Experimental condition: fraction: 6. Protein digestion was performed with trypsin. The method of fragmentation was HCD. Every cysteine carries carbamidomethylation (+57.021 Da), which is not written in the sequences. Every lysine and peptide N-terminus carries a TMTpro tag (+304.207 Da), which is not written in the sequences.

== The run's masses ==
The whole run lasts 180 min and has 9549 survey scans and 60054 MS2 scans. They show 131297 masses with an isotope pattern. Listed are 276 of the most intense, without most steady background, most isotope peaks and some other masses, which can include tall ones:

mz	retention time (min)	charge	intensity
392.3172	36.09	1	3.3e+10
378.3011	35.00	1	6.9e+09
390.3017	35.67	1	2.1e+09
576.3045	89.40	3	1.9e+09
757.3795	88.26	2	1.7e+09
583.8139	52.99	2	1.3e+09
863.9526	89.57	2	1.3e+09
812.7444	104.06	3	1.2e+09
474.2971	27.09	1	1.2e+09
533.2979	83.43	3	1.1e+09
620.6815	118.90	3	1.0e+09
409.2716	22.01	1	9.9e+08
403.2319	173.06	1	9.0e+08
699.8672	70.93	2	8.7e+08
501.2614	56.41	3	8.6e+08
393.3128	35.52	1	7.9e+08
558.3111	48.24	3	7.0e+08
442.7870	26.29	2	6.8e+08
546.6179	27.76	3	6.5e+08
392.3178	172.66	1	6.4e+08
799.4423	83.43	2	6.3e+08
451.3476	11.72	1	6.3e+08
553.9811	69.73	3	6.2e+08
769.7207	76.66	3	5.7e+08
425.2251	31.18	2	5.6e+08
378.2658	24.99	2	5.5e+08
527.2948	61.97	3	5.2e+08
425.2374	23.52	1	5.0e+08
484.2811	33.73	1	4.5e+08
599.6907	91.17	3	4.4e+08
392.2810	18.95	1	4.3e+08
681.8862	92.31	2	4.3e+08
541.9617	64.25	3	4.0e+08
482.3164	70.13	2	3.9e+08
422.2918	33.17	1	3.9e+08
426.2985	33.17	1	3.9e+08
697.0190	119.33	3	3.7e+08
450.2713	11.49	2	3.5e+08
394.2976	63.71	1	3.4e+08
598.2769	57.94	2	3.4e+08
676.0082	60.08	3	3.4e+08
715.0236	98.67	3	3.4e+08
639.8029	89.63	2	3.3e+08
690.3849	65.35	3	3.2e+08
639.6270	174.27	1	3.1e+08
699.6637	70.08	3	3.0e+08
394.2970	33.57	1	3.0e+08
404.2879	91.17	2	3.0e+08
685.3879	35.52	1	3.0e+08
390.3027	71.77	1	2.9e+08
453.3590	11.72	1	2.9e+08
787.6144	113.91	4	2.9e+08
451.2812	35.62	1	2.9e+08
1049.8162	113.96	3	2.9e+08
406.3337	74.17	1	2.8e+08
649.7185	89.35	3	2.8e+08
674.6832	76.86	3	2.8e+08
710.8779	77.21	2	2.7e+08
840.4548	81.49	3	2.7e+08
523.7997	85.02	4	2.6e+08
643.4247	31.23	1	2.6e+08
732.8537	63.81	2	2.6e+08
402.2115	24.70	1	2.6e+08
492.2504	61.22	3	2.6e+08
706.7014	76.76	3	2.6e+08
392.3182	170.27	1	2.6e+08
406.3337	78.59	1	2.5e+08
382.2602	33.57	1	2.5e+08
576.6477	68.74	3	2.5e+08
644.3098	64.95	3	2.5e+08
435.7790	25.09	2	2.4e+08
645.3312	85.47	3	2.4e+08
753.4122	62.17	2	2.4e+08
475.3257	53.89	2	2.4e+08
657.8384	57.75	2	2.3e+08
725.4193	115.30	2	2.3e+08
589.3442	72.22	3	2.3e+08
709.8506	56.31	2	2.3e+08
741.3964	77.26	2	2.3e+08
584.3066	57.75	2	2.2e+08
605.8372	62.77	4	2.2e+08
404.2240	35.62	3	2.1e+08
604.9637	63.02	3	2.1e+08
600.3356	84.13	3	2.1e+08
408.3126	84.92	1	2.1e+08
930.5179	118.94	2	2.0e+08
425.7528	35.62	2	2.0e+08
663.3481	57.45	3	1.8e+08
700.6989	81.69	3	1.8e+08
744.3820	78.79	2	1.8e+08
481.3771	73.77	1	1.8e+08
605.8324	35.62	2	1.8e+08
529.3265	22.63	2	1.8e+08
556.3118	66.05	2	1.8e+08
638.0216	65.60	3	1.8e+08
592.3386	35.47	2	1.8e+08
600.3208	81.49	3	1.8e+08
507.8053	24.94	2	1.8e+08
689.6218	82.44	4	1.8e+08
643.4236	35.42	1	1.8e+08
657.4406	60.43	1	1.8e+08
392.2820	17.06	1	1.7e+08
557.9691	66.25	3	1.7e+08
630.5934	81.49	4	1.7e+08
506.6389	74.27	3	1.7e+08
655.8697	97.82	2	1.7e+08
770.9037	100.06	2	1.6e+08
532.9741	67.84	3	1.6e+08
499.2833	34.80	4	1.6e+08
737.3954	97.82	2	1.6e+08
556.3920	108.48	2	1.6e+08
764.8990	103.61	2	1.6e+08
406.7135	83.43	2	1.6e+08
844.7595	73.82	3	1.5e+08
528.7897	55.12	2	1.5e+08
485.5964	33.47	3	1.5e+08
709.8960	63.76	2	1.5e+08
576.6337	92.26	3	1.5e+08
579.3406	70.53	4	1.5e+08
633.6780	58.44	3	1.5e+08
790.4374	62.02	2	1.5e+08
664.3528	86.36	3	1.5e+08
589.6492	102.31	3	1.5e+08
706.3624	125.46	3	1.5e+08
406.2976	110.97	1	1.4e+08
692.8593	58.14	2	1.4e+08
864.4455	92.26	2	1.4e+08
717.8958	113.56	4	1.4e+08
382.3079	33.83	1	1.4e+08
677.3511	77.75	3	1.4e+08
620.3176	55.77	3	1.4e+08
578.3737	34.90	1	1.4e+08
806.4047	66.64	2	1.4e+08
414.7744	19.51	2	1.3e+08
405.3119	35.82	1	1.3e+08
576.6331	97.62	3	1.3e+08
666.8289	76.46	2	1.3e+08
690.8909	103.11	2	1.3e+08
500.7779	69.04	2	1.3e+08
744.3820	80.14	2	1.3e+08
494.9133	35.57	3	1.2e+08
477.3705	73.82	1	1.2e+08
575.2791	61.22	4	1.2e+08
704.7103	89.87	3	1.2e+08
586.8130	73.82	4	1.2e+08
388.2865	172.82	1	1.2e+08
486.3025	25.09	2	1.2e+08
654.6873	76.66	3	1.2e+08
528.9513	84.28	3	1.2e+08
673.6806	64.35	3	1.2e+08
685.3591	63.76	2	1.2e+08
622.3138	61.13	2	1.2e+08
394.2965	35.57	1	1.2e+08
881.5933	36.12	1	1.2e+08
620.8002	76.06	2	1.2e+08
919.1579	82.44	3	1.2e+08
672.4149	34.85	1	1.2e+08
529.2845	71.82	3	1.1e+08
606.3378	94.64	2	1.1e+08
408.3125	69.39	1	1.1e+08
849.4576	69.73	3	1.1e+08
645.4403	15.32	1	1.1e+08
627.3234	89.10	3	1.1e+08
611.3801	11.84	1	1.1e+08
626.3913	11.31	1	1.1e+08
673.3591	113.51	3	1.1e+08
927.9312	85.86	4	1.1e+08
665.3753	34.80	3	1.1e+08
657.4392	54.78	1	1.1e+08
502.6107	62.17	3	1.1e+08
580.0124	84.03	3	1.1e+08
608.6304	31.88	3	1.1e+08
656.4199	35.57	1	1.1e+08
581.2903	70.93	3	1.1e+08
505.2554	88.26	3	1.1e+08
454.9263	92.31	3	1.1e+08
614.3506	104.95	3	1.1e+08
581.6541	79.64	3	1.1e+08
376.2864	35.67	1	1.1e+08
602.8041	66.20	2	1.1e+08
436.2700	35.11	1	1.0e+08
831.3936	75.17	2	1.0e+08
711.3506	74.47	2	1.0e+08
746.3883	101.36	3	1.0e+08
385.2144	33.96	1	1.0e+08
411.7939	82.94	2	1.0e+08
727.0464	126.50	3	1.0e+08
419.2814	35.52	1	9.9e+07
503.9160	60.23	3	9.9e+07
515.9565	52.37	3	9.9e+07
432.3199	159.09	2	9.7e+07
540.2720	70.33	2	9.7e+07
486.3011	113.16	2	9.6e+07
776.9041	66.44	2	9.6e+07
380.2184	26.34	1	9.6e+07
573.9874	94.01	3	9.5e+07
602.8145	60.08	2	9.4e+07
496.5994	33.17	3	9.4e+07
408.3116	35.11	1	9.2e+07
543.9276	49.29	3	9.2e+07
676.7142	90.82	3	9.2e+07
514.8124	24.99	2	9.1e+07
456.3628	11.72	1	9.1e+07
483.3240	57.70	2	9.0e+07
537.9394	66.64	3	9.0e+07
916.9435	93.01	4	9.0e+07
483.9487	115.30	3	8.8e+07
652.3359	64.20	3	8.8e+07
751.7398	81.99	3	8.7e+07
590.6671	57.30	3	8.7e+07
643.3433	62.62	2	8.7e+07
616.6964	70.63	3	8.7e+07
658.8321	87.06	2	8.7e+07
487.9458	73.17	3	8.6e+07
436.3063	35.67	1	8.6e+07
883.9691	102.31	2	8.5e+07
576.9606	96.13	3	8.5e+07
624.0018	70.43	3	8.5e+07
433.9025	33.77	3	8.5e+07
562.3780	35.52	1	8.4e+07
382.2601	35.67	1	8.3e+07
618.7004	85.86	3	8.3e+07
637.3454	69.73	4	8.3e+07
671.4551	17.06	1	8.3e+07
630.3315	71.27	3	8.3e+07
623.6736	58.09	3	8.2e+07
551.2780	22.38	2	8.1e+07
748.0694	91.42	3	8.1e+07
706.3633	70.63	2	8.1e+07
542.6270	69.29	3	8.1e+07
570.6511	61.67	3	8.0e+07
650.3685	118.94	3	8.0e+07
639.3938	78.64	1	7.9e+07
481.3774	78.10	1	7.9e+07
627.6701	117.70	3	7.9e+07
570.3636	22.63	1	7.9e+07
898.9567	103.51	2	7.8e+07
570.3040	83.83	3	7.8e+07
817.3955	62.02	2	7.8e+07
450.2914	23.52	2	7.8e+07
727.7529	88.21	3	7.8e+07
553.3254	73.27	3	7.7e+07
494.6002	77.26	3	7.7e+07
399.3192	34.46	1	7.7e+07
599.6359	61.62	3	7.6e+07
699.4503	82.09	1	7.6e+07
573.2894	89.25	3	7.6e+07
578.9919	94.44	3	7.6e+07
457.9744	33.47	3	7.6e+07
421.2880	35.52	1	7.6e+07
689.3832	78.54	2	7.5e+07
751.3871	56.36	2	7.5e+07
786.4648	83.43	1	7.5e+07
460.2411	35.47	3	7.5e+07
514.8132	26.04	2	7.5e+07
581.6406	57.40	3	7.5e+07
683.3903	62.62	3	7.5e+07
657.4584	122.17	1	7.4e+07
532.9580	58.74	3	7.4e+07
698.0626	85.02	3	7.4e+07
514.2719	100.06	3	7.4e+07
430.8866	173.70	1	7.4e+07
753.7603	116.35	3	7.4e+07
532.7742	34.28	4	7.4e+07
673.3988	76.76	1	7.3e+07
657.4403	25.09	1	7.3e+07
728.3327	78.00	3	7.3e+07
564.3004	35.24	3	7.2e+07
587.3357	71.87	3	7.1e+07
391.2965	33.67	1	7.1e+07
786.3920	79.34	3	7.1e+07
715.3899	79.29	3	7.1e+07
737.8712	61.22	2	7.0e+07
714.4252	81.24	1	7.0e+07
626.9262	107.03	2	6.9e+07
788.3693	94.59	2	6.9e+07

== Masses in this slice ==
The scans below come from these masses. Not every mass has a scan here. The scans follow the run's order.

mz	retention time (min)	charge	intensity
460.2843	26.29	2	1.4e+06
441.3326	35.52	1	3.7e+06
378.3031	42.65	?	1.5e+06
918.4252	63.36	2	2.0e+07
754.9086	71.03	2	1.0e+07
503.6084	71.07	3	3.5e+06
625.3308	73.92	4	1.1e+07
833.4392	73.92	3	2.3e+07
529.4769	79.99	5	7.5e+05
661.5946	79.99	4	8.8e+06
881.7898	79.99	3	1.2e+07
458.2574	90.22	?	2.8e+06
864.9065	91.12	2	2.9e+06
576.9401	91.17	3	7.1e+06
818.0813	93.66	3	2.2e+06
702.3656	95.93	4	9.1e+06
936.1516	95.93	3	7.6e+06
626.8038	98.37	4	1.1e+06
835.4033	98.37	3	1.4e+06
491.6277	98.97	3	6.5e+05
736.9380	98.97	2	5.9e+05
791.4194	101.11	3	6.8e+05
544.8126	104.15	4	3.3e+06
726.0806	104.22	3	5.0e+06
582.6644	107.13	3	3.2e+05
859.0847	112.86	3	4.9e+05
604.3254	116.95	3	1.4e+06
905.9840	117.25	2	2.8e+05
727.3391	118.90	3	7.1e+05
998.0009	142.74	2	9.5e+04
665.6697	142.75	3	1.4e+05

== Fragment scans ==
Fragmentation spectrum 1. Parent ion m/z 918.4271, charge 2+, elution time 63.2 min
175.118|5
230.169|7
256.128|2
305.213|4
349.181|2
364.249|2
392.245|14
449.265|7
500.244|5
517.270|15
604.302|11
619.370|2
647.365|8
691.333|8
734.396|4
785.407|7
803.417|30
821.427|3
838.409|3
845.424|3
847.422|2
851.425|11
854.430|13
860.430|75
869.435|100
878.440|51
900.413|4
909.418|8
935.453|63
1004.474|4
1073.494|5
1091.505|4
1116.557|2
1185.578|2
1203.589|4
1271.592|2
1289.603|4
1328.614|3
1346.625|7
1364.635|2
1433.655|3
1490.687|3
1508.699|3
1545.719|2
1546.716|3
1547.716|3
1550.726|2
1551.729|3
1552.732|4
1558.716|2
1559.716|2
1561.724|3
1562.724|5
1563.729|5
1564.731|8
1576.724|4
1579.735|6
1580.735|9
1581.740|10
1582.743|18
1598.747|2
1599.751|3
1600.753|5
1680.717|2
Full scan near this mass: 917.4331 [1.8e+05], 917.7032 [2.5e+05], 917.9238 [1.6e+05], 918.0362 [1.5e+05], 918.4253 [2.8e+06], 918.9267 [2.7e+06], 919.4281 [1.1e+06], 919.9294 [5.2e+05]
Peak assignments: none
Ranked matches: no reliable match

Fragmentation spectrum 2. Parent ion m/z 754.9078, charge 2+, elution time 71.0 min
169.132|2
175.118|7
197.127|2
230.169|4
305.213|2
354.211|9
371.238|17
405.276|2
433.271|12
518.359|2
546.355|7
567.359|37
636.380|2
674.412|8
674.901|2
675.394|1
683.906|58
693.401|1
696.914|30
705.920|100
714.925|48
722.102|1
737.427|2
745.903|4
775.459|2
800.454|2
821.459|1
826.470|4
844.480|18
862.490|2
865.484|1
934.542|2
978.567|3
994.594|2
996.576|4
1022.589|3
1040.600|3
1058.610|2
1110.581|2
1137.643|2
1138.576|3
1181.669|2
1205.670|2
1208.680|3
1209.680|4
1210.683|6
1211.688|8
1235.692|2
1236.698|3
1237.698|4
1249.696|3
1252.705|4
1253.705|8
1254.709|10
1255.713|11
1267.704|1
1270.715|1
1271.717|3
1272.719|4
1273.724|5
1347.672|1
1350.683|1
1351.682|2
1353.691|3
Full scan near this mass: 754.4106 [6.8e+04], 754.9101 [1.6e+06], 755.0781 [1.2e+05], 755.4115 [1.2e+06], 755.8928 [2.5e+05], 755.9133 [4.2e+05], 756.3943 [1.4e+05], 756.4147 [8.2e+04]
Peak assignments: 175.12 is y1, 371.24 is y3, 567.36 is y5, 433.27 is b1, 546.36 is b2, 674.41 is b3, 775.46 is b4, 1138.58 is b7, 354.21 is y3-NH3, 636.38 is y6-H3PO4, 737.43 is y7-H3PO4, 865.48 is y8-H3PO4, 978.57 is y9-H3PO4, 844.48 is b5-H3PO4, 1040.60 is b7-H3PO4, 1137.64 is b8-H3PO4, 405.28 is a1, 518.36 is a2, 1110.58 is a7, 705.92 is precursor-H3PO4++, 745.90 is precursor-H2O++, 169.13 is int(PV-CO), 197.13 is int(PV), 305.21 is whole tag
Ranked matches:
1. QIQTS(+79.97)PVPVR, probability 0.99

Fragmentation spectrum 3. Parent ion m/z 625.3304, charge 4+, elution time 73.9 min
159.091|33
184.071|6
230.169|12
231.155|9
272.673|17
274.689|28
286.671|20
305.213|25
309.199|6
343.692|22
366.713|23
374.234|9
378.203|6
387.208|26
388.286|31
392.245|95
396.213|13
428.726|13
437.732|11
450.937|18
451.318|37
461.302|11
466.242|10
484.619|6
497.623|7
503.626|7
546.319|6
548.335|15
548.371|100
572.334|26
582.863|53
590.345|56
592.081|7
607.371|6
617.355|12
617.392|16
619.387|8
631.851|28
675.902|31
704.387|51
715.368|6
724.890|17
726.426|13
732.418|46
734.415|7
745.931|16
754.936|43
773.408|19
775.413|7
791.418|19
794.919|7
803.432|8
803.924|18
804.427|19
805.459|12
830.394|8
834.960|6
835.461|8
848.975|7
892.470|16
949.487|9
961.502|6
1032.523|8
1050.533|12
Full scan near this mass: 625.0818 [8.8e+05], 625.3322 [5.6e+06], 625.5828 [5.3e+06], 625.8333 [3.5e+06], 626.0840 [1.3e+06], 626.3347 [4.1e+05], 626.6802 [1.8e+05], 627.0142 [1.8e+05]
Peak assignments: 451.32 is y1, 548.37 is y2, 274.69 is y2++, 715.37 is y3, 830.39 is y4, 631.85 is y5++, 724.89 is y6++, 775.41 is y7++, 803.92 is y8++, 392.25 is b1, 590.35 is b3, 704.39 is b4, 791.42 is b5, 892.47 is b6, 949.49 is b7, 1050.53 is b8, 834.96 is b10++, 617.39 is y3-H3PO4, 309.20 is y3-H3PO4++, 732.42 is y4-H3PO4, 366.71 is y4-H3PO4++, 582.86 is y5-H3PO4++, 675.90 is y6-H3PO4++, 726.43 is y7-H3PO4++, 754.94 is y8-H3PO4++, 794.92 is y8-H2O++, 805.46 is y9-H3PO4++, 848.98 is y10-H3PO4++, 572.33 is b3-H2O, 773.41 is b5-H2O, 1032.52 is b8-H2O, 461.30 is a2, 548.34 is int(KD), 619.39 is int(WK), 734.42 is int(WKD), 835.46 is int(TWKD), 159.09 is W immonium, 305.21 is whole tag, 804.43 is y8++ 13C
Ranked matches:
1. SPTNSTGTWKDS(+79.97)PK, probability 0.99

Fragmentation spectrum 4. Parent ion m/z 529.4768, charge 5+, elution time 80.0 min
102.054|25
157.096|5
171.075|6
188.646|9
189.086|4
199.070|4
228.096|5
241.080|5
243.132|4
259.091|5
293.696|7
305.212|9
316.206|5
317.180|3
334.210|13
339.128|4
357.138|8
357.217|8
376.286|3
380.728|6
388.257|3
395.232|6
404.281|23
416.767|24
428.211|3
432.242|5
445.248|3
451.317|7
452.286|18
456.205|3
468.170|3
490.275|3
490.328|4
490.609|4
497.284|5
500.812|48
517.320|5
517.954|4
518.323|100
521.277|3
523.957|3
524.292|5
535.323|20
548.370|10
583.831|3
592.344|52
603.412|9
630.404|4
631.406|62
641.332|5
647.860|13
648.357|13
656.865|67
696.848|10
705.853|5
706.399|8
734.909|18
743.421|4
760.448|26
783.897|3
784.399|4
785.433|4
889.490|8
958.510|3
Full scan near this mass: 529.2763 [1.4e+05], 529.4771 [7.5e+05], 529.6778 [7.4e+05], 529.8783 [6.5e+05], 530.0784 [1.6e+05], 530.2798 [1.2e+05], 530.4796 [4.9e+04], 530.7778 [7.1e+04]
Peak assignments: 451.32 is y1, 548.37 is y2, 388.26 is y4++, 416.77 is y5++, 452.29 is y6++, 500.81 is y7++, 334.21 is y7+++, 641.33 is y9++, 705.85 is y10++, 783.90 is y12++, 404.28 is b1, 518.32 is b2, 631.41 is b3, 760.45 is b4, 889.49 is b5, 535.32 is y8-H3PO4++, 592.34 is y9-H3PO4++, 656.87 is y10-H3PO4++, 696.85 is y10-H2O++, 706.40 is y11-H3PO4++, 734.91 is y12-H3PO4++, 785.43 is y13-H3PO4++, 743.42 is b4-NH3, 958.51 is b6-H2O, 376.29 is a1, 490.33 is a2, 603.41 is a3, 157.10 is int(GV), 171.08 is int(ST-H2O), 189.09 is int(ST), 241.08 is int(EE-H2O), 243.13 is int(LE), 259.09 is int(EE), 102.05 is E immonium, 305.21 is whole tag, 784.40 is y12++ 13C
Ranked matches:
1. VNLEESTGVENS(+79.97)PAGARPK, probability 0.99

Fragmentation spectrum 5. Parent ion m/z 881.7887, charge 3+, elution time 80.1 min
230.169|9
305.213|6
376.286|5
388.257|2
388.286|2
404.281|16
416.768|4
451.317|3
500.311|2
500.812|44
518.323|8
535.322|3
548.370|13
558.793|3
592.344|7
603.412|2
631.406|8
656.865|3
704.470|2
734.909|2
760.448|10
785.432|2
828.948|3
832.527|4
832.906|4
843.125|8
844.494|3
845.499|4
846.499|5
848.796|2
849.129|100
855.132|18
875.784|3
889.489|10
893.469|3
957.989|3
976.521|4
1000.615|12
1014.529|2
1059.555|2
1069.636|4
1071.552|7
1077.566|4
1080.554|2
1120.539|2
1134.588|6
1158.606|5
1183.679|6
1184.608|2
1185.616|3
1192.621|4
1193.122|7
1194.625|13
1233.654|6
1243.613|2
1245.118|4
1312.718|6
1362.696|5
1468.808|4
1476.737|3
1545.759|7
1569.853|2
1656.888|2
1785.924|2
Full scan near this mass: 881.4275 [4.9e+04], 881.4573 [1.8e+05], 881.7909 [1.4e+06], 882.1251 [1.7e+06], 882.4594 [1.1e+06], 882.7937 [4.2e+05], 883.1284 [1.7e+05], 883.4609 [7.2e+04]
The same neutral mass as scan 4, at another charge and at about the same time. Shared peaks include that scan's b3, b4, b5, y1, y2, y4++, y5++ and y7++.
Peak assignments: 451.32 is y1, 548.37 is y2, 704.47 is y3, 388.26 is y4++, 832.53 is y5, 416.77 is y5++, 1000.62 is y7, 500.81 is y7++, 1120.54 is y18++, 404.28 is b1, 518.32 is b2, 631.41 is b3, 760.45 is b4, 889.49 is b5, 976.52 is b6, 1077.57 is b7, 1134.59 is b8, 1233.65 is b9, 1362.70 is b10, 1476.74 is b11, 1069.64 is y8-H3PO4, 535.32 is y8-H3PO4++, 1183.68 is y9-H3PO4, 592.34 is y9-H3PO4++, 1312.72 is y10-H3PO4, 656.87 is y10-H3PO4++, 1468.81 is y12-H3PO4, 734.91 is y12-H3PO4++, 1569.85 is y13-H3PO4, 785.43 is y13-H3PO4++, 1656.89 is y14-H3PO4, 828.95 is y14-H3PO4++, 1785.92 is y15-H3PO4, 893.47 is y15-H3PO4++, 957.99 is y16-H3PO4++, 1014.53 is y17-H3PO4++, 1071.55 is y18-H3PO4++, 500.31 is b2-H2O, 1059.56 is b7-H2O, 1545.76 is b12-H3PO4, 376.29 is a1, 603.41 is a3, 849.13 is precursor-H3PO4+++, 875.78 is precursor-H2O+++, 305.21 is whole tag
Ranked matches:
1. VNLEESTGVENS(+79.97)PAGARPK, probability 0.99

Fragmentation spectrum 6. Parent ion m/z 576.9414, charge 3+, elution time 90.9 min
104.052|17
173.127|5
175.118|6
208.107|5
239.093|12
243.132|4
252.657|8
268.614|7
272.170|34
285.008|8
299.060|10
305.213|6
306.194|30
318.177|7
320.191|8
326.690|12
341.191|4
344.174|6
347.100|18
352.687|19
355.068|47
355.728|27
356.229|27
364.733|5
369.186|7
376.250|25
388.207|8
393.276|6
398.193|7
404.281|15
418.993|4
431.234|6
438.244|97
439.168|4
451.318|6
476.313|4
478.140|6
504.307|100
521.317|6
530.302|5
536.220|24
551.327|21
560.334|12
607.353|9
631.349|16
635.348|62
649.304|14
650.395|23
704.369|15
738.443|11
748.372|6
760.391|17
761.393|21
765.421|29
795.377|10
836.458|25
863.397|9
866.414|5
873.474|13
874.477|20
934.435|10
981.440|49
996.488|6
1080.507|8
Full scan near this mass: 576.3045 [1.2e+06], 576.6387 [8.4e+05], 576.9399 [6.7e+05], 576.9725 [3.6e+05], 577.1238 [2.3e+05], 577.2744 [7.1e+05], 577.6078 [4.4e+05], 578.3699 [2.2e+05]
Peak assignments: 175.12 is y1, 272.17 is y2, 439.17 is y3, 536.22 is y4, 268.61 is y4++, 649.30 is y5, 748.37 is y6, 863.40 is y7, 934.44 is y8, 376.25 is b1, 504.31 is b2, 635.35 is b3, 795.38 is b4, 866.41 is b5, 981.44 is b6, 1080.51 is b7, 341.19 is y3-H3PO4, 438.24 is y4-H3PO4, 551.33 is y5-H3PO4, 650.40 is y6-H3PO4, 765.42 is y7-H3PO4, 836.46 is y8-H3PO4, 996.49 is y9-H3PO4, 476.31 is a2, 607.35 is a3, 347.10 is int(CAD), 478.14 is int(MCAD), 104.05 is M immonium, 305.21 is whole tag
Ranked matches:
1. AQMCADVLPS(+79.97)PR, probability 0.99

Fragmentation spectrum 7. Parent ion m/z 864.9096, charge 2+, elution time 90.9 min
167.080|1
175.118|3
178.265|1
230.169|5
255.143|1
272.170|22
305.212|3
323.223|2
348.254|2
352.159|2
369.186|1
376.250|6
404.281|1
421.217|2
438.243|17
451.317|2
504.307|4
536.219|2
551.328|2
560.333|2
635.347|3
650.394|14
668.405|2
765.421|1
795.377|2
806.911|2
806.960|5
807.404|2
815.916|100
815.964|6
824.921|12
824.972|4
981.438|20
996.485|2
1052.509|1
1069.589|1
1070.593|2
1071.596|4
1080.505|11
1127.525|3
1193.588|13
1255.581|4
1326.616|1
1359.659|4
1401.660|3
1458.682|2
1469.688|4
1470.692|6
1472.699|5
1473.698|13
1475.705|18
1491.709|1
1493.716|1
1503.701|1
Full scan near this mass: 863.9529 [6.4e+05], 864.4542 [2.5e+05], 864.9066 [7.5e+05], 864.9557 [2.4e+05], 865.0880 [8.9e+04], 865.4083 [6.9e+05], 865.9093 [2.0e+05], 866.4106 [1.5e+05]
The same neutral mass as scan 6, in a different charge state and at about the same time. Shared peaks include that scan's b2, b3, b4, b6, b7, y1, y2 and y4.
Peak assignments: 175.12 is y1, 272.17 is y2, 536.22 is y4, 376.25 is b1, 504.31 is b2, 635.35 is b3, 795.38 is b4, 981.44 is b6, 1080.51 is b7, 1193.59 is b8, 255.14 is y2-NH3, 438.24 is y4-H3PO4, 551.33 is y5-H3PO4, 650.39 is y6-H3PO4, 765.42 is y7-H3PO4, 996.49 is y9-H3PO4, 1127.53 is y10-H3PO4, 1255.58 is y11-H3PO4, 1359.66 is b10-H3PO4, 348.25 is a1, 1052.51 is a7, 815.92 is precursor-H3PO4++, 305.21 is whole tag
Ranked matches:
1. AQMCADVLPS(+79.97)PR, probability 0.99

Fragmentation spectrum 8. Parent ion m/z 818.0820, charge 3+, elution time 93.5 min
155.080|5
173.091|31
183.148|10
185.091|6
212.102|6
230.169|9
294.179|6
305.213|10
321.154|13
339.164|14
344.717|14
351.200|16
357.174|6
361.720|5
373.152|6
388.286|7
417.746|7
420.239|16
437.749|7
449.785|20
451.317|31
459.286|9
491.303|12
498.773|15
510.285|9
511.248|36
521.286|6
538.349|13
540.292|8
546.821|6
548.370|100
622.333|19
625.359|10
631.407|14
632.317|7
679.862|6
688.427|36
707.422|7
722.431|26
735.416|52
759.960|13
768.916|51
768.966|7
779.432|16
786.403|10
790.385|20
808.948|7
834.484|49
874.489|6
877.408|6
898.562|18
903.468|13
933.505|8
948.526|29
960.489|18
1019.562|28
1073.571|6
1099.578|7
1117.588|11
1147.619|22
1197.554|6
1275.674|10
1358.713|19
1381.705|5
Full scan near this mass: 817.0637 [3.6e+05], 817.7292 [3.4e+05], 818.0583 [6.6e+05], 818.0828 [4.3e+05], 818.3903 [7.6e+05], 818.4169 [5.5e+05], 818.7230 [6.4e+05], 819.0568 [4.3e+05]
Peak assignments: 451.32 is y1, 548.37 is y2, 786.40 is y4, 498.77 is y6++, 521.29 is b2, 622.33 is b3, 735.42 is b4, 834.48 is b5, 948.53 is b6, 1019.56 is b7, 1147.62 is b8, 1275.67 is b9, 631.41 is y3-H3PO4, 688.43 is y4-H3PO4, 344.72 is y4-H3PO4++, 898.56 is y6-H3PO4, 449.79 is y6-H3PO4++, 540.29 is y7-H3PO4++, 1358.71 is b10-H3PO4, 707.42 is a4, 305.21 is whole tag
Ranked matches:
1. SETLVNAQQT(+79.97)PLGT(+79.97)PK, probability 0.99

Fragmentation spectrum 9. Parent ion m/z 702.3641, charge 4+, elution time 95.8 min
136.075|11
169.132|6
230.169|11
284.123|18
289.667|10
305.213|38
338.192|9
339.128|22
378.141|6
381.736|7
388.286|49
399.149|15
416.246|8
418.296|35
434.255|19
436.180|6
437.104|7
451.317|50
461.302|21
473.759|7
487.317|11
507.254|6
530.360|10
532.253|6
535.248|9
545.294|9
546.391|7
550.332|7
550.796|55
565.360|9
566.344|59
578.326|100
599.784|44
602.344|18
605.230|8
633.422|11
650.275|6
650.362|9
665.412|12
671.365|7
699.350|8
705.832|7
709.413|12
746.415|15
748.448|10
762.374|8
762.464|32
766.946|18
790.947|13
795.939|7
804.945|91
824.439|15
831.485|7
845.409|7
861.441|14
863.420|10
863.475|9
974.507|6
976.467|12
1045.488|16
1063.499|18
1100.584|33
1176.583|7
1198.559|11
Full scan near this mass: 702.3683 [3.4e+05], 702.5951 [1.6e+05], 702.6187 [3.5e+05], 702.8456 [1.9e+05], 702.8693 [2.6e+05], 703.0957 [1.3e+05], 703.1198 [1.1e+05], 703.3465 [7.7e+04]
Peak assignments: 451.32 is y1, 566.34 is y2, 665.41 is y3, 762.46 is y4, 381.74 is y4++, 1198.56 is y8, 599.78 is y8++, 418.30 is b1, 578.33 is b2, 746.42 is b4, 861.44 is b5, 976.47 is b6, 1063.50 is b7, 1176.58 is b8, 804.95 is b9++, 831.49 is y5-H3PO4, 416.25 is y5-H3PO4++, 473.76 is y6-H3PO4++, 1100.58 is y8-H3PO4, 550.80 is y8-H3PO4++, 766.95 is y9-H3PO4++, 863.48 is y10-H2O++, 1045.49 is b7-H2O, 795.94 is b9-H2O++, 550.33 is a2, 284.12 is int(PAD), 399.15 is int(PADD), 437.10 is int(PGDS(+79.97)), 530.36 is int(KP), 546.39 is int(IK), 633.42 is int(SIK), 748.45 is int(DSIK), 305.21 is whole tag
Ranked matches:
1. LCPADDSIKPGDS(+79.97)PVDK, probability 0.99

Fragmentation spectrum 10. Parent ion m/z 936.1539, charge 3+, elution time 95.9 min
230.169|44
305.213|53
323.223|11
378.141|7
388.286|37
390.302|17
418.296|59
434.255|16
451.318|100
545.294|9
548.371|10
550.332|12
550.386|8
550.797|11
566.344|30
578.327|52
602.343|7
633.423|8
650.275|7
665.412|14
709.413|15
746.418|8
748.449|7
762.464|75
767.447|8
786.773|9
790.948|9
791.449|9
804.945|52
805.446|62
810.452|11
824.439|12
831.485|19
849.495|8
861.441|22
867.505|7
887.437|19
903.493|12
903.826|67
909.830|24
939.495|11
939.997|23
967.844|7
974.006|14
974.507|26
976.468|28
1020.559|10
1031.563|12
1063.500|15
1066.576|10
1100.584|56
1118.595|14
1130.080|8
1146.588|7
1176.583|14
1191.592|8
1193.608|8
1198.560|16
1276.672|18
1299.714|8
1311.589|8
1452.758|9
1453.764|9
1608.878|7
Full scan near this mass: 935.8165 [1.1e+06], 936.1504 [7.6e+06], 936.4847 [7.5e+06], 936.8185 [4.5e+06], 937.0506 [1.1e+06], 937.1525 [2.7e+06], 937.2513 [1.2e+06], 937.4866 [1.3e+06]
The same neutral mass as scan 9, in a different charge state and at about the same time. The peaks in common include scan 9's b7, b8, b9++, y1, y2, y3, y4 and y8.
Peak assignments: 451.32 is y1, 566.34 is y2, 665.41 is y3, 762.46 is y4, 1198.56 is y8, 418.30 is b1, 578.33 is b2, 746.42 is b4, 861.44 is b5, 976.47 is b6, 1063.50 is b7, 1176.58 is b8, 1608.88 is b9, 804.95 is b9++, 939.50 is b12++, 831.49 is y5-H3PO4, 1100.58 is y8-H3PO4, 550.80 is y8-H3PO4++, 974.01 is b13-H3PO4++, 390.30 is a1, 550.33 is a2, 903.49 is precursor-H3PO4+++, 633.42 is int(SIK), 748.45 is int(DSIK), 305.21 is whole tag, 805.45 is b9++ 13C, 940.00 is b12++ 13C, 974.51 is b13-H3PO4++ 13C
Ranked matches:
1. LCPADDSIKPGDS(+79.97)PVDK, probability 0.98

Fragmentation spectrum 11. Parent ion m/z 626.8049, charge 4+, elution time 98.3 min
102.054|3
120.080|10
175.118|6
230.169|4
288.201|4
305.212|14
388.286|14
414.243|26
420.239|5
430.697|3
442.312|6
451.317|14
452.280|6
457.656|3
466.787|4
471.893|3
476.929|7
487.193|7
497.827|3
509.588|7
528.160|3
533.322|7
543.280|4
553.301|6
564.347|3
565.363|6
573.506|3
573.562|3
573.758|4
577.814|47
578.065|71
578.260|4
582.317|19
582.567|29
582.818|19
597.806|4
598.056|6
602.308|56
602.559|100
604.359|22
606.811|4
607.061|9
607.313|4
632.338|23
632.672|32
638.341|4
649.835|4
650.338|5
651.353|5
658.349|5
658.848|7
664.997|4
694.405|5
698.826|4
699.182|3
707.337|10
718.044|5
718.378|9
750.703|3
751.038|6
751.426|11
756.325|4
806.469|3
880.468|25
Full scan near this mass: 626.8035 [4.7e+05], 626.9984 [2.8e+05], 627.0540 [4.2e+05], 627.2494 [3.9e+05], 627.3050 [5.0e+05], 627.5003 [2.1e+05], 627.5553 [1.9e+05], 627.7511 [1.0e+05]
Peak assignments: 175.12 is y1, 414.24 is y4, 756.33 is y13++, 420.24 is b1, 533.32 is b2, 604.36 is b3, 751.43 is b4, 880.47 is b5, 651.35 is y7-H3PO4, 707.34 is y13-H3PO4++, 602.31 is precursor-H3PO4++++, 102.05 is E immonium, 120.08 is F immonium, 305.21 is whole tag, 602.56 is precursor-H3PO4++++ 13C
Ranked matches:
1. DLAFEIPERGS(+79.97)RPAS(+79.97)PAAR, probability 0.90

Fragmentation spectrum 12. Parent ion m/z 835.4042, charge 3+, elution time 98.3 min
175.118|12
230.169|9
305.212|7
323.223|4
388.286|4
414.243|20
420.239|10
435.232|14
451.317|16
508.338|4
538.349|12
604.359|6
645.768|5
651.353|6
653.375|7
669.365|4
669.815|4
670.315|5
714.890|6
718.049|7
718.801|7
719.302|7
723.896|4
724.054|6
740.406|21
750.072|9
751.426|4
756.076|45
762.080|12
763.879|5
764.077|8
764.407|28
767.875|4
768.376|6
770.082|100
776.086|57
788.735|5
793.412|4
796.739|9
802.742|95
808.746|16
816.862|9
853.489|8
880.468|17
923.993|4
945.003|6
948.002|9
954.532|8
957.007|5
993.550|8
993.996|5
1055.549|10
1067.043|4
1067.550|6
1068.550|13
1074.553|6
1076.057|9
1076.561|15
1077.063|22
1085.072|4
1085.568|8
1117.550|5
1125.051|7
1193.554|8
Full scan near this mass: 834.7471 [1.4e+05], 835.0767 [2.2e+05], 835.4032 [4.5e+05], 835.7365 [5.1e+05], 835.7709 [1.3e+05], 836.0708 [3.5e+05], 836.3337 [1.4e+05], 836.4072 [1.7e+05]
The same neutral mass as scan 11, in a different charge state and at about the same time. Shared peaks include that scan's b1, b3, b4, b5, y1 and y4.
Peak assignments: 175.12 is y1, 414.24 is y4, 420.24 is b1, 604.36 is b3, 751.43 is b4, 880.47 is b5, 993.55 is b6, 651.35 is y7-H3PO4, 763.88 is y14-H3PO4++, 994.00 is y18-H3PO4++, 802.74 is precursor-H3PO4+++, 305.21 is whole tag
Ranked matches:
1. DLAFEIPERGS(+79.97)RPAS(+79.97)PAAR, probability 0.80
2. other, probability 0.20

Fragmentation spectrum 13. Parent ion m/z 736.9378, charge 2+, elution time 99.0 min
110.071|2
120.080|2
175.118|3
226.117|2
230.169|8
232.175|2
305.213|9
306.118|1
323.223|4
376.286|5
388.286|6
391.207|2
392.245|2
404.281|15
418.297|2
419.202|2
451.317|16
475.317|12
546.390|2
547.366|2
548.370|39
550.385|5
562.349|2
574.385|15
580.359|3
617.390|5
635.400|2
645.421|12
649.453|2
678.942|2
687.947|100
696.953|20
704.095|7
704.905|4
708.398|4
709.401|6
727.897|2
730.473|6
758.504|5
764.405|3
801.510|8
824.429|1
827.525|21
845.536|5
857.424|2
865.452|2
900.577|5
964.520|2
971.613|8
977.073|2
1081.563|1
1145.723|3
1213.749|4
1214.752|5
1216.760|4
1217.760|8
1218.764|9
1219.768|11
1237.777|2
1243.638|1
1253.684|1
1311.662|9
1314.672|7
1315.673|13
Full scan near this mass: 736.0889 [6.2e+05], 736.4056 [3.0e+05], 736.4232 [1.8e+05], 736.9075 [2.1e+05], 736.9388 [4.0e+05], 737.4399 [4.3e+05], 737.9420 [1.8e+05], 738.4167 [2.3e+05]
Peak assignments: 451.32 is y1, 548.37 is y2, 404.28 is b1, 475.32 is b2, 574.39 is b3, 645.42 is b4, 758.50 is b5, 617.39 is y3-H3PO4, 730.47 is y4-H3PO4, 801.51 is y5-H3PO4, 900.58 is y6-H3PO4, 971.61 is y7-H3PO4, 827.53 is b6-H3PO4, 376.29 is a1, 546.39 is a3, 687.95 is precursor-H3PO4++, 305.21 is whole tag
Ranked matches:
1. VAVALS(+79.97)PK, probability 0.99

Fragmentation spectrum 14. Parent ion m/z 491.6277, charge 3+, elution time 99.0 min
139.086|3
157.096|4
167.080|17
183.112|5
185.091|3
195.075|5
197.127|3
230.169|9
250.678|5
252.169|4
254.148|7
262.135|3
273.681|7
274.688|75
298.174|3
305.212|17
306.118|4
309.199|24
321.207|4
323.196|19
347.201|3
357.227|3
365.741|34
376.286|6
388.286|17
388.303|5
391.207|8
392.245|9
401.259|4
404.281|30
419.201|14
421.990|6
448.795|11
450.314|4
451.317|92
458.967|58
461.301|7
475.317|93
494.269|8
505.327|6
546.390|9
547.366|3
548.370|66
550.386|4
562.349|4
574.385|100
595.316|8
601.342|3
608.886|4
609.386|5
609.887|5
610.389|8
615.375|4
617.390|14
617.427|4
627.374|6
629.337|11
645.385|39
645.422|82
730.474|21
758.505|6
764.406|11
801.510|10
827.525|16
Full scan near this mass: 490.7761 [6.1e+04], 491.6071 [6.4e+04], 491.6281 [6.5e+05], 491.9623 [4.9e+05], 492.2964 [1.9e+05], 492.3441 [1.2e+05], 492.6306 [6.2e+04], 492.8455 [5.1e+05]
The same neutral mass as scan 13, at another charge and at about the same time. Shared peaks include scan 13's b1, b2, b3, b4, b5, y1 and y2.
Peak assignments: 451.32 is y1, 548.37 is y2, 274.69 is y2++, 404.28 is b1, 475.32 is b2, 574.39 is b3, 645.42 is b4, 758.51 is b5, 617.39 is y3-H3PO4, 309.20 is y3-H3PO4++, 730.47 is y4-H3PO4, 365.74 is y4-H3PO4++, 801.51 is y5-H3PO4, 401.26 is y5-H3PO4++, 827.53 is b6-H3PO4, 376.29 is a1, 546.39 is a3, 617.43 is a4, 458.97 is precursor-H3PO4+++, 305.21 is whole tag
Ranked matches:
1. VAVALS(+79.97)PK, probability 0.99

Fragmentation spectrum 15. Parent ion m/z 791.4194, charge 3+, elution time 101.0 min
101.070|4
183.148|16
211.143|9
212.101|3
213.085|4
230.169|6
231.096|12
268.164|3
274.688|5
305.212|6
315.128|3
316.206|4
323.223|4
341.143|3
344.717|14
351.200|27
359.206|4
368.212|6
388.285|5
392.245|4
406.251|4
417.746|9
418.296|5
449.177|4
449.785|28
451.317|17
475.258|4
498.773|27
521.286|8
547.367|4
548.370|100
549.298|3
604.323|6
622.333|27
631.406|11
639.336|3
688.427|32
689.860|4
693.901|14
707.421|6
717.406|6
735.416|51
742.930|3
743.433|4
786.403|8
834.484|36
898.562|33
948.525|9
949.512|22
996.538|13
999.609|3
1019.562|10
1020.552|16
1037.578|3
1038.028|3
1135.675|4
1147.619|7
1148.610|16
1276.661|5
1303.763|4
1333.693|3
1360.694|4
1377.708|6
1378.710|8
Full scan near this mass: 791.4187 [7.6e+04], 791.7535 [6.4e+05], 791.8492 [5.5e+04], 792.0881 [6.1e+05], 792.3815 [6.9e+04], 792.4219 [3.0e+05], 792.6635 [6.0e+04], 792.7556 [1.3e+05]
Relative to scan 8, the neutral mass is about 79.99 Da lighter. Shared peaks include scan 8's b5, b6, b7, b8, y1, y2, y4 and y6++.
Peak assignments: 451.32 is y1, 548.37 is y2, 274.69 is y2++, 786.40 is y4, 996.54 is y6, 498.77 is y6++, 549.30 is y7++, 392.25 is b1, 521.29 is b2, 622.33 is b3, 735.42 is b4, 834.48 is b5, 948.53 is b6, 1019.56 is b7, 1147.62 is b8, 631.41 is y3-H3PO4, 316.21 is y3-H3PO4++, 688.43 is y4-H3PO4, 344.72 is y4-H3PO4++, 898.56 is y6-H3PO4, 449.79 is y6-H3PO4++, 999.61 is y7-H3PO4, 604.32 is b3-H2O, 717.41 is b4-H2O, 707.42 is a4, 183.15 is int(PL-CO), 211.14 is int(PL), 213.09 is int(ET-H2O), 231.10 is int(ET), 268.16 is int(PLG), 449.18 is int(PLGT(+79.97)), 101.07 is Q immonium, 305.21 is whole tag
Ranked matches:
1. SETLVNAQQTPLGT(+79.97)PK, probability 0.90

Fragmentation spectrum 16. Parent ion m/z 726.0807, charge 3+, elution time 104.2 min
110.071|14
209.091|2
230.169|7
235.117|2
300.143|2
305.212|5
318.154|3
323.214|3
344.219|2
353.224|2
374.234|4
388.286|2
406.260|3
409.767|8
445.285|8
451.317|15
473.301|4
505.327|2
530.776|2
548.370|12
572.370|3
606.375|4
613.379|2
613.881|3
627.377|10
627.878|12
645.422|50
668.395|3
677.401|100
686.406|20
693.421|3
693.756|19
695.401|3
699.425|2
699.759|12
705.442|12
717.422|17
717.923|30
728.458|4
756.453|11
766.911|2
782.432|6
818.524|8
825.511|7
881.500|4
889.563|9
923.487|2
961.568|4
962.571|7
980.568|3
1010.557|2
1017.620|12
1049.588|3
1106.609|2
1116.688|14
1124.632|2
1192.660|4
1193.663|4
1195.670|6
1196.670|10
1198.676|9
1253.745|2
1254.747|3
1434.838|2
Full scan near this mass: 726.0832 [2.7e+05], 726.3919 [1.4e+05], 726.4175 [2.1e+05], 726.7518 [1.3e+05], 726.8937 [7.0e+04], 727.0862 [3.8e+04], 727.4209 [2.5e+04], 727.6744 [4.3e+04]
Peak assignments: 451.32 is y1, 548.37 is y2, 645.42 is y3, 323.21 is y3++, 923.49 is y5, 530.78 is y6++, 406.26 is b1, 505.33 is b2, 606.38 is b3, 705.44 is b4, 818.52 is b5, 889.56 is b6, 1017.62 is b7, 1116.69 is b8, 1253.75 is b9, 627.38 is b9++, 728.46 is y4-H3PO4, 825.51 is y5-H3PO4, 962.57 is y6-H3PO4, 717.42 is b11-H3PO4++, 693.42 is precursor-H3PO4+++, 110.07 is H immonium, 305.21 is whole tag, 627.88 is b9++ 13C, 1254.75 is b9 13C
Ranked matches:
1. TVTVLAQVHPT(+79.97)PPK, probability 0.99

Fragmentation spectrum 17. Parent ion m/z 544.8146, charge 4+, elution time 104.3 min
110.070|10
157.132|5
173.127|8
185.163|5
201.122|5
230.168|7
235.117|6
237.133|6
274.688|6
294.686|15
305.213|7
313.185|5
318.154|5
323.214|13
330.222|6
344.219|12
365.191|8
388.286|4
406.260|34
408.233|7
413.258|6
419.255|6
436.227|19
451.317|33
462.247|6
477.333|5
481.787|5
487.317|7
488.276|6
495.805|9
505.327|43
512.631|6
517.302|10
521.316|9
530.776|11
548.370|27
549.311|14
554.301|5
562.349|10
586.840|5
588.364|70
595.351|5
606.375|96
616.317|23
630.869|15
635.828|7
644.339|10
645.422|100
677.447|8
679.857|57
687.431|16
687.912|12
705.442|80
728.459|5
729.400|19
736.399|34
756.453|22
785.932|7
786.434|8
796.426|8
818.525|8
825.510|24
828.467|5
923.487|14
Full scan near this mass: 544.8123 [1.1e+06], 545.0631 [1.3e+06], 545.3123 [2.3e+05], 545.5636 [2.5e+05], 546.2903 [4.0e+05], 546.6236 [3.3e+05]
Same neutral mass as scan 16, in a different charge state and at about the same time. The peaks in common include scan 16's b4, b5, y1, y2, y3, y3++, y5 and y6++.
Peak assignments: 451.32 is y1, 548.37 is y2, 274.69 is y2++, 645.42 is y3, 323.21 is y3++, 923.49 is y5, 462.25 is y5++, 530.78 is y6++, 644.34 is y8++, 679.86 is y9++, 736.40 is y10++, 785.93 is y11++, 406.26 is b1, 505.33 is b2, 606.38 is b3, 705.44 is b4, 818.53 is b5, 728.46 is y4-H3PO4, 825.51 is y5-H3PO4, 413.26 is y5-H3PO4++, 481.79 is y6-H3PO4++, 595.35 is y8-H3PO4++, 635.83 is y8-NH3++, 630.87 is y9-H3PO4++, 487.32 is b2-H2O, 588.36 is b3-H2O, 687.43 is b4-H2O, 477.33 is a2, 677.45 is a4, 173.13 is int(VT-CO), 201.12 is int(VT), 235.12 is int(HP), 237.13 is int(VH), 313.19 is int(LAQ), 365.19 is int(QVH), 436.23 is int(AQVH), 110.07 is H immonium, 305.21 is whole tag, 786.43 is y11++ 13C
Ranked matches:
1. TVTVLAQVHPT(+79.97)PPK, probability 0.99

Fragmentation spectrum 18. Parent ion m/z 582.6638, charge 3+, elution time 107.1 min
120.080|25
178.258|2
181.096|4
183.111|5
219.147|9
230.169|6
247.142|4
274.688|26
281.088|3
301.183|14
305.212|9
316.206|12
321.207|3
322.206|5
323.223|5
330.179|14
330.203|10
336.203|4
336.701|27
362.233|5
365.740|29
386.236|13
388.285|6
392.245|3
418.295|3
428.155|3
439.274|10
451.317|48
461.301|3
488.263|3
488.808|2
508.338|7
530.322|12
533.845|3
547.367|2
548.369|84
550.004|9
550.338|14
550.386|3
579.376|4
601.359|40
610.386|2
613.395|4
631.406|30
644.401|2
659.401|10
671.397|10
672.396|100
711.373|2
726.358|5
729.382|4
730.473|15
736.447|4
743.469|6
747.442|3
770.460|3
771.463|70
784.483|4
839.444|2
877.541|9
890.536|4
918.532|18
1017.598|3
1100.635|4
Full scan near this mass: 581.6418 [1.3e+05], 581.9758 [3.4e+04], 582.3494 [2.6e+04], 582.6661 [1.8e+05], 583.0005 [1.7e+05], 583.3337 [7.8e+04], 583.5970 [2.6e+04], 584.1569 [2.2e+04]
Peak assignments: 451.32 is y1, 548.37 is y2, 274.69 is y2++, 729.38 is y3, 488.26 is y5++, 362.23 is b1, 530.32 is b3, 601.36 is b4, 672.40 is b5, 771.46 is b6, 918.53 is b7, 1017.60 is b8, 631.41 is y3-H3PO4, 711.37 is y3-H2O, 316.21 is y3-H3PO4++, 730.47 is y4-H3PO4, 365.74 is y4-H3PO4++, 877.54 is y5-H3PO4, 439.27 is y5-H3PO4++, 488.81 is y6-H3PO4++, 1100.64 is b9-H3PO4, 644.40 is a5, 743.47 is a6, 890.54 is a7, 550.00 is precursor-H3PO4+++, 219.15 is int(VF-CO), 247.14 is int(VF), 281.09 is int(VT(+79.97)), 428.16 is int(FVT(+79.97)), 120.08 is F immonium, 305.21 is whole tag, 550.34 is precursor-H3PO4+++ 13C
Ranked matches:
1. GPAAAVFVT(+79.97)PK, probability 0.99

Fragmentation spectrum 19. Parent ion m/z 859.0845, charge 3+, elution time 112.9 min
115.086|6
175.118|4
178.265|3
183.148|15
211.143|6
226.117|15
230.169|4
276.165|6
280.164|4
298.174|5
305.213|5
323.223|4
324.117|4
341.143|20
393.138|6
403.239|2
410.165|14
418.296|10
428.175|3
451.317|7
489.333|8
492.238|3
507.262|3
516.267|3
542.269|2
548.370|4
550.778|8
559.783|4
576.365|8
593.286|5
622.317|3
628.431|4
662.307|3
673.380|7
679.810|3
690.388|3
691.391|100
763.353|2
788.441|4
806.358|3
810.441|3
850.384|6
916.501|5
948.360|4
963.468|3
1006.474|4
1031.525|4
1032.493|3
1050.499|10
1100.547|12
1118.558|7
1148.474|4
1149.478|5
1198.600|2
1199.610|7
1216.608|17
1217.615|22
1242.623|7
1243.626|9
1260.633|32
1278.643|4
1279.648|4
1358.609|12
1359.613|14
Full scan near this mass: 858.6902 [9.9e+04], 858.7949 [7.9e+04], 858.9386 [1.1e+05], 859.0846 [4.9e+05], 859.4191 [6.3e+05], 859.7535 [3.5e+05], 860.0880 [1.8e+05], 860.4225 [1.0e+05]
Peak assignments: 175.12 is y1, 276.17 is y2, 492.24 is y4, 593.29 is y5, 948.36 is y8, 1148.47 is y10, 1358.61 is y12, 679.81 is y12++, 418.30 is b1, 489.33 is b2, 576.37 is b3, 691.39 is b4, 788.44 is b5, 916.50 is b6, 1031.53 is b7, 1118.56 is b8, 1217.62 is b9, 662.31 is y6-H3PO4, 763.35 is y7-H3PO4, 850.38 is y8-H3PO4, 963.47 is y9-H3PO4, 1050.50 is y10-H3PO4, 1260.63 is y12-H3PO4, 673.38 is b4-H2O, 1100.55 is b8-H2O, 1199.61 is b9-H2O, 548.37 is a3, 183.15 is int(PI-CO), 211.14 is int(PI), 226.12 is int(PQ), 280.16 is int(PIS-H2O), 298.17 is int(PIS), 341.14 is int(DPQ), 428.18 is int(SDPQ), 305.21 is whole tag, 1149.48 is y10 13C, 1359.61 is y12 13C
Ranked matches:
1. LASDPQDSVPISLSTS(+79.97)TSETR, probability 0.80
2. LASDPQDSVPISLST(+79.97)STSETR, probability 0.10
3. LASDPQDSVPISLS(+79.97)TSTSETR, probability 0.05
The doubt is over which residue is modified.

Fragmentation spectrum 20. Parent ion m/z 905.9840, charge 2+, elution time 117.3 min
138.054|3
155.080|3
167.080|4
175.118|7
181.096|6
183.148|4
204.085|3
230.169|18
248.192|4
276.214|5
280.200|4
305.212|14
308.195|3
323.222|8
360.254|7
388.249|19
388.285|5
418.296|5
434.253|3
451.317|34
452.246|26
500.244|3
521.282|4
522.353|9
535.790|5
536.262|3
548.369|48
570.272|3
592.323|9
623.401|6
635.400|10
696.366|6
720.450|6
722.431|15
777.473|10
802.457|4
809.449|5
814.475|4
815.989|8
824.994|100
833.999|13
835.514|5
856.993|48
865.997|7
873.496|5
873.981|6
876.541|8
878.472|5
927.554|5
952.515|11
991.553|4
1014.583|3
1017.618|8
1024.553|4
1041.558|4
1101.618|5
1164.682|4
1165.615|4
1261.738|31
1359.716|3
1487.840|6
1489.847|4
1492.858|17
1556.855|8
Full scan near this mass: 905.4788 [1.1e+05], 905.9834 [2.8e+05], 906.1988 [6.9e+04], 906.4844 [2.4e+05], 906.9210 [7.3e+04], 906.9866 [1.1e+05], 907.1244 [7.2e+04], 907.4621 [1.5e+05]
Peak assignments: 451.32 is y1, 548.37 is y2, 635.40 is y3, 722.43 is y4, 835.51 is y5, 1359.72 is y9, 452.25 is b1, 696.37 is b3, 809.45 is b4, 1017.62 is y7-H3PO4, 1164.68 is y8-H3PO4, 1261.74 is y9-H3PO4, 878.47 is b5-H3PO4, 991.55 is b6-H3PO4, 1165.62 is b8-H3PO4, 856.99 is precursor-H3PO4++, 873.98 is precursor-CH4SO++, 305.21 is whole tag
Ranked matches:
1. M(+15.99)PFLS(+79.97)ISSPK, probability 0.99

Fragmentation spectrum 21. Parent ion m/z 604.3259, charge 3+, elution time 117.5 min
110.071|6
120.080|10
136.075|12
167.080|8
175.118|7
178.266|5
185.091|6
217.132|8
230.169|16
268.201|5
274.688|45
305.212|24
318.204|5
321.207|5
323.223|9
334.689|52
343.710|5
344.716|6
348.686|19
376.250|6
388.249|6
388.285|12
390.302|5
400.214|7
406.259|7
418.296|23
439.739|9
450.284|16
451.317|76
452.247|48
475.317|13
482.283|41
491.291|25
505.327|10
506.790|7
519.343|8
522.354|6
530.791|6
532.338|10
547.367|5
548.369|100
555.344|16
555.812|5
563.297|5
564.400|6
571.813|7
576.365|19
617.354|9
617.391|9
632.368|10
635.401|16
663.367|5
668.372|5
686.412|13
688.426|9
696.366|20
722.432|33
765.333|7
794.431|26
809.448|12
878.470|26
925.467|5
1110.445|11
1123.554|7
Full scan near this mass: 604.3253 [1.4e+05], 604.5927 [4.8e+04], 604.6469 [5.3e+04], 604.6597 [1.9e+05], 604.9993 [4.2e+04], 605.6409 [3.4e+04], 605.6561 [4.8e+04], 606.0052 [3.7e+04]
Same neutral mass as scan 20, at another charge and at about the same time. The peaks in common include scan 20's b1, b3, b4, y1, y2, y3 and y4.
Peak assignments: 451.32 is y1, 548.37 is y2, 274.69 is y2++, 635.40 is y3, 318.20 is y3++, 722.43 is y4, 452.25 is b1, 696.37 is b3, 809.45 is b4, 617.39 is y3-H2O, 632.37 is b3-CH4SO, 878.47 is b5-H3PO4, 668.37 is a3, 167.08 is int(SP-H2O), 185.09 is int(SP), 120.08 is F immonium, 305.21 is whole tag
Ranked matches:
1. M(+15.99)PFLS(+79.97)ISSPK, probability 0.99

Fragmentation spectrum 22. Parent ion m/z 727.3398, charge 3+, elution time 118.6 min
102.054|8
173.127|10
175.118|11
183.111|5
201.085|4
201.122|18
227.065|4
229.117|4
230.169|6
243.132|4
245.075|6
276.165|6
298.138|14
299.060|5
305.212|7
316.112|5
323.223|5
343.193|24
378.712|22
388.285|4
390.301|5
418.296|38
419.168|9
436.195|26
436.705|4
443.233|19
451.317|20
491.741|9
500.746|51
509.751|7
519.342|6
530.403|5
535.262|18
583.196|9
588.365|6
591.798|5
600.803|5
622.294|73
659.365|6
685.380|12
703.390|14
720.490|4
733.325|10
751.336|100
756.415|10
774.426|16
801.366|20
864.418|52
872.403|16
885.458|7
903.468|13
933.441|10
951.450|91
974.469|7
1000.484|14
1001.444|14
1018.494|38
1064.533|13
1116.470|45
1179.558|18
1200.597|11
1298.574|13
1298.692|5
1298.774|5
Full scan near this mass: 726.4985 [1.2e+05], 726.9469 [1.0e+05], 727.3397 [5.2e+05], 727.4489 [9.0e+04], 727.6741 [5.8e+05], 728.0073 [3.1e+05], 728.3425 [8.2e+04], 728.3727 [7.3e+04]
Peak assignments: 175.12 is y1, 276.17 is y2, 436.20 is y3, 535.26 is y4, 622.29 is y5, 751.34 is y6, 864.42 is y7, 951.45 is y8, 1064.53 is y9, 1179.56 is y10, 418.30 is b1, 519.34 is b2, 801.37 is b4, 872.40 is b5, 1001.44 is b6, 1116.47 is b7, 419.17 is y3-NH3, 733.33 is y6-H2O, 933.44 is y8-H2O, 588.37 is b3-H3PO4, 703.39 is b4-H3PO4, 774.43 is b5-H3PO4, 903.47 is b6-H3PO4, 1018.49 is b7-H3PO4, 1298.57 is b9-H2O, 390.30 is a1, 173.13 is int(LS-CO), 183.11 is int(LS-H2O), 201.09 is int(AE), 201.12 is int(LS), 227.07 is int(ED-H2O), 229.12 is int(DL), 243.13 is int(LE), 245.08 is int(ED), 316.11 is int(DAE), 102.05 is E immonium, 305.21 is whole tag
Ranked matches:
1. LTS(+79.97)DAEDLSLESVCTR, probability 0.98

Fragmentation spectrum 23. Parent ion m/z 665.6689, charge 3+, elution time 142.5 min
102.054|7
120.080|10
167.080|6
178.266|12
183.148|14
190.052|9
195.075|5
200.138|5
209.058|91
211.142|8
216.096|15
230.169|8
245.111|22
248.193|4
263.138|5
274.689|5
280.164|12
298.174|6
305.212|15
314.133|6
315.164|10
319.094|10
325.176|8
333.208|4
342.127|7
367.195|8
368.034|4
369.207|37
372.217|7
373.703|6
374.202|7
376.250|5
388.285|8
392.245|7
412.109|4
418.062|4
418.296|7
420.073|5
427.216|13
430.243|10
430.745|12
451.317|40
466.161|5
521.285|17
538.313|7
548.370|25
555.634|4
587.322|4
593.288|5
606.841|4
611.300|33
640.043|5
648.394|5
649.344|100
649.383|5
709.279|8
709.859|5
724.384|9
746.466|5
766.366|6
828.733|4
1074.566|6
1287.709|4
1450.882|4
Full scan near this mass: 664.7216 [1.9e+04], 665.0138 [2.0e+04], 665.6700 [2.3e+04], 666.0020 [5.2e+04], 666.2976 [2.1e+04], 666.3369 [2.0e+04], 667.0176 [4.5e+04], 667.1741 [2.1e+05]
Peak assignments: 245.11 is y2, 412.11 is y3, 709.28 is y6, 392.25 is b1, 521.29 is b2, 649.34 is b3, 1074.57 is b7, 314.13 is y3-H3PO4, 427.22 is y4-H3PO4, 611.30 is y6-H3PO4, 724.38 is y7-H3PO4, 280.16 is int(PLS-H2O), 298.17 is int(PLS), 315.16 is int(SQV), 102.05 is E immonium, 305.21 is whole tag
Ranked matches:
1. SEQPLSQVLPSLS(+79.97)PE, probability 0.98

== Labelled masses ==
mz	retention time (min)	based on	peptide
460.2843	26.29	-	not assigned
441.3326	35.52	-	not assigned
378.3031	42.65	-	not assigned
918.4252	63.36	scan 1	not assigned
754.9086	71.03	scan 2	QIQTS(+79.97)PVPVR
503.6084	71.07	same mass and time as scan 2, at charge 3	QIQTS(+79.97)PVPVR
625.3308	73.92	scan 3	SPTNSTGTWKDS(+79.97)PK
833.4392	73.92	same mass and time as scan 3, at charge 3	SPTNSTGTWKDS(+79.97)PK
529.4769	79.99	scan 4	VNLEESTGVENS(+79.97)PAGARPK
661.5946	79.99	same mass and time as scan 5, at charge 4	VNLEESTGVENS(+79.97)PAGARPK
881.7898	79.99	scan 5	VNLEESTGVENS(+79.97)PAGARPK
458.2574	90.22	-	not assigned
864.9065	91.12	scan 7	AQMCADVLPS(+79.97)PR
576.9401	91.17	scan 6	AQMCADVLPS(+79.97)PR
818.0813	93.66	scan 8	SETLVNAQQT(+79.97)PLGT(+79.97)PK
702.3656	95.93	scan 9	LCPADDSIKPGDS(+79.97)PVDK
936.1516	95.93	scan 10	LCPADDSIKPGDS(+79.97)PVDK
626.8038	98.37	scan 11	DLAFEIPERGS(+79.97)RPAS(+79.97)PAAR
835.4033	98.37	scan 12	DLAFEIPERGS(+79.97)RPAS(+79.97)PAAR (uncertain)
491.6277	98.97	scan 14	VAVALS(+79.97)PK
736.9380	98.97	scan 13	VAVALS(+79.97)PK
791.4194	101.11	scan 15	SETLVNAQQTPLGT(+79.97)PK
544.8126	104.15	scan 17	TVTVLAQVHPT(+79.97)PPK
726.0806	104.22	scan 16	TVTVLAQVHPT(+79.97)PPK
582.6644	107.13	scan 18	GPAAAVFVT(+79.97)PK
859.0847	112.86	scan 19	LASDPQDSVPISLSTS(+79.97)TSETR (site uncertain)
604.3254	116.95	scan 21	M(+15.99)PFLS(+79.97)ISSPK
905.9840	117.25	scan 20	M(+15.99)PFLS(+79.97)ISSPK
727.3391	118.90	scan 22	LTS(+79.97)DAEDLSLESVCTR
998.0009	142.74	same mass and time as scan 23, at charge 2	SEQPLSQVLPSLS(+79.97)PE
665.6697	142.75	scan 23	SEQPLSQVLPSLS(+79.97)PE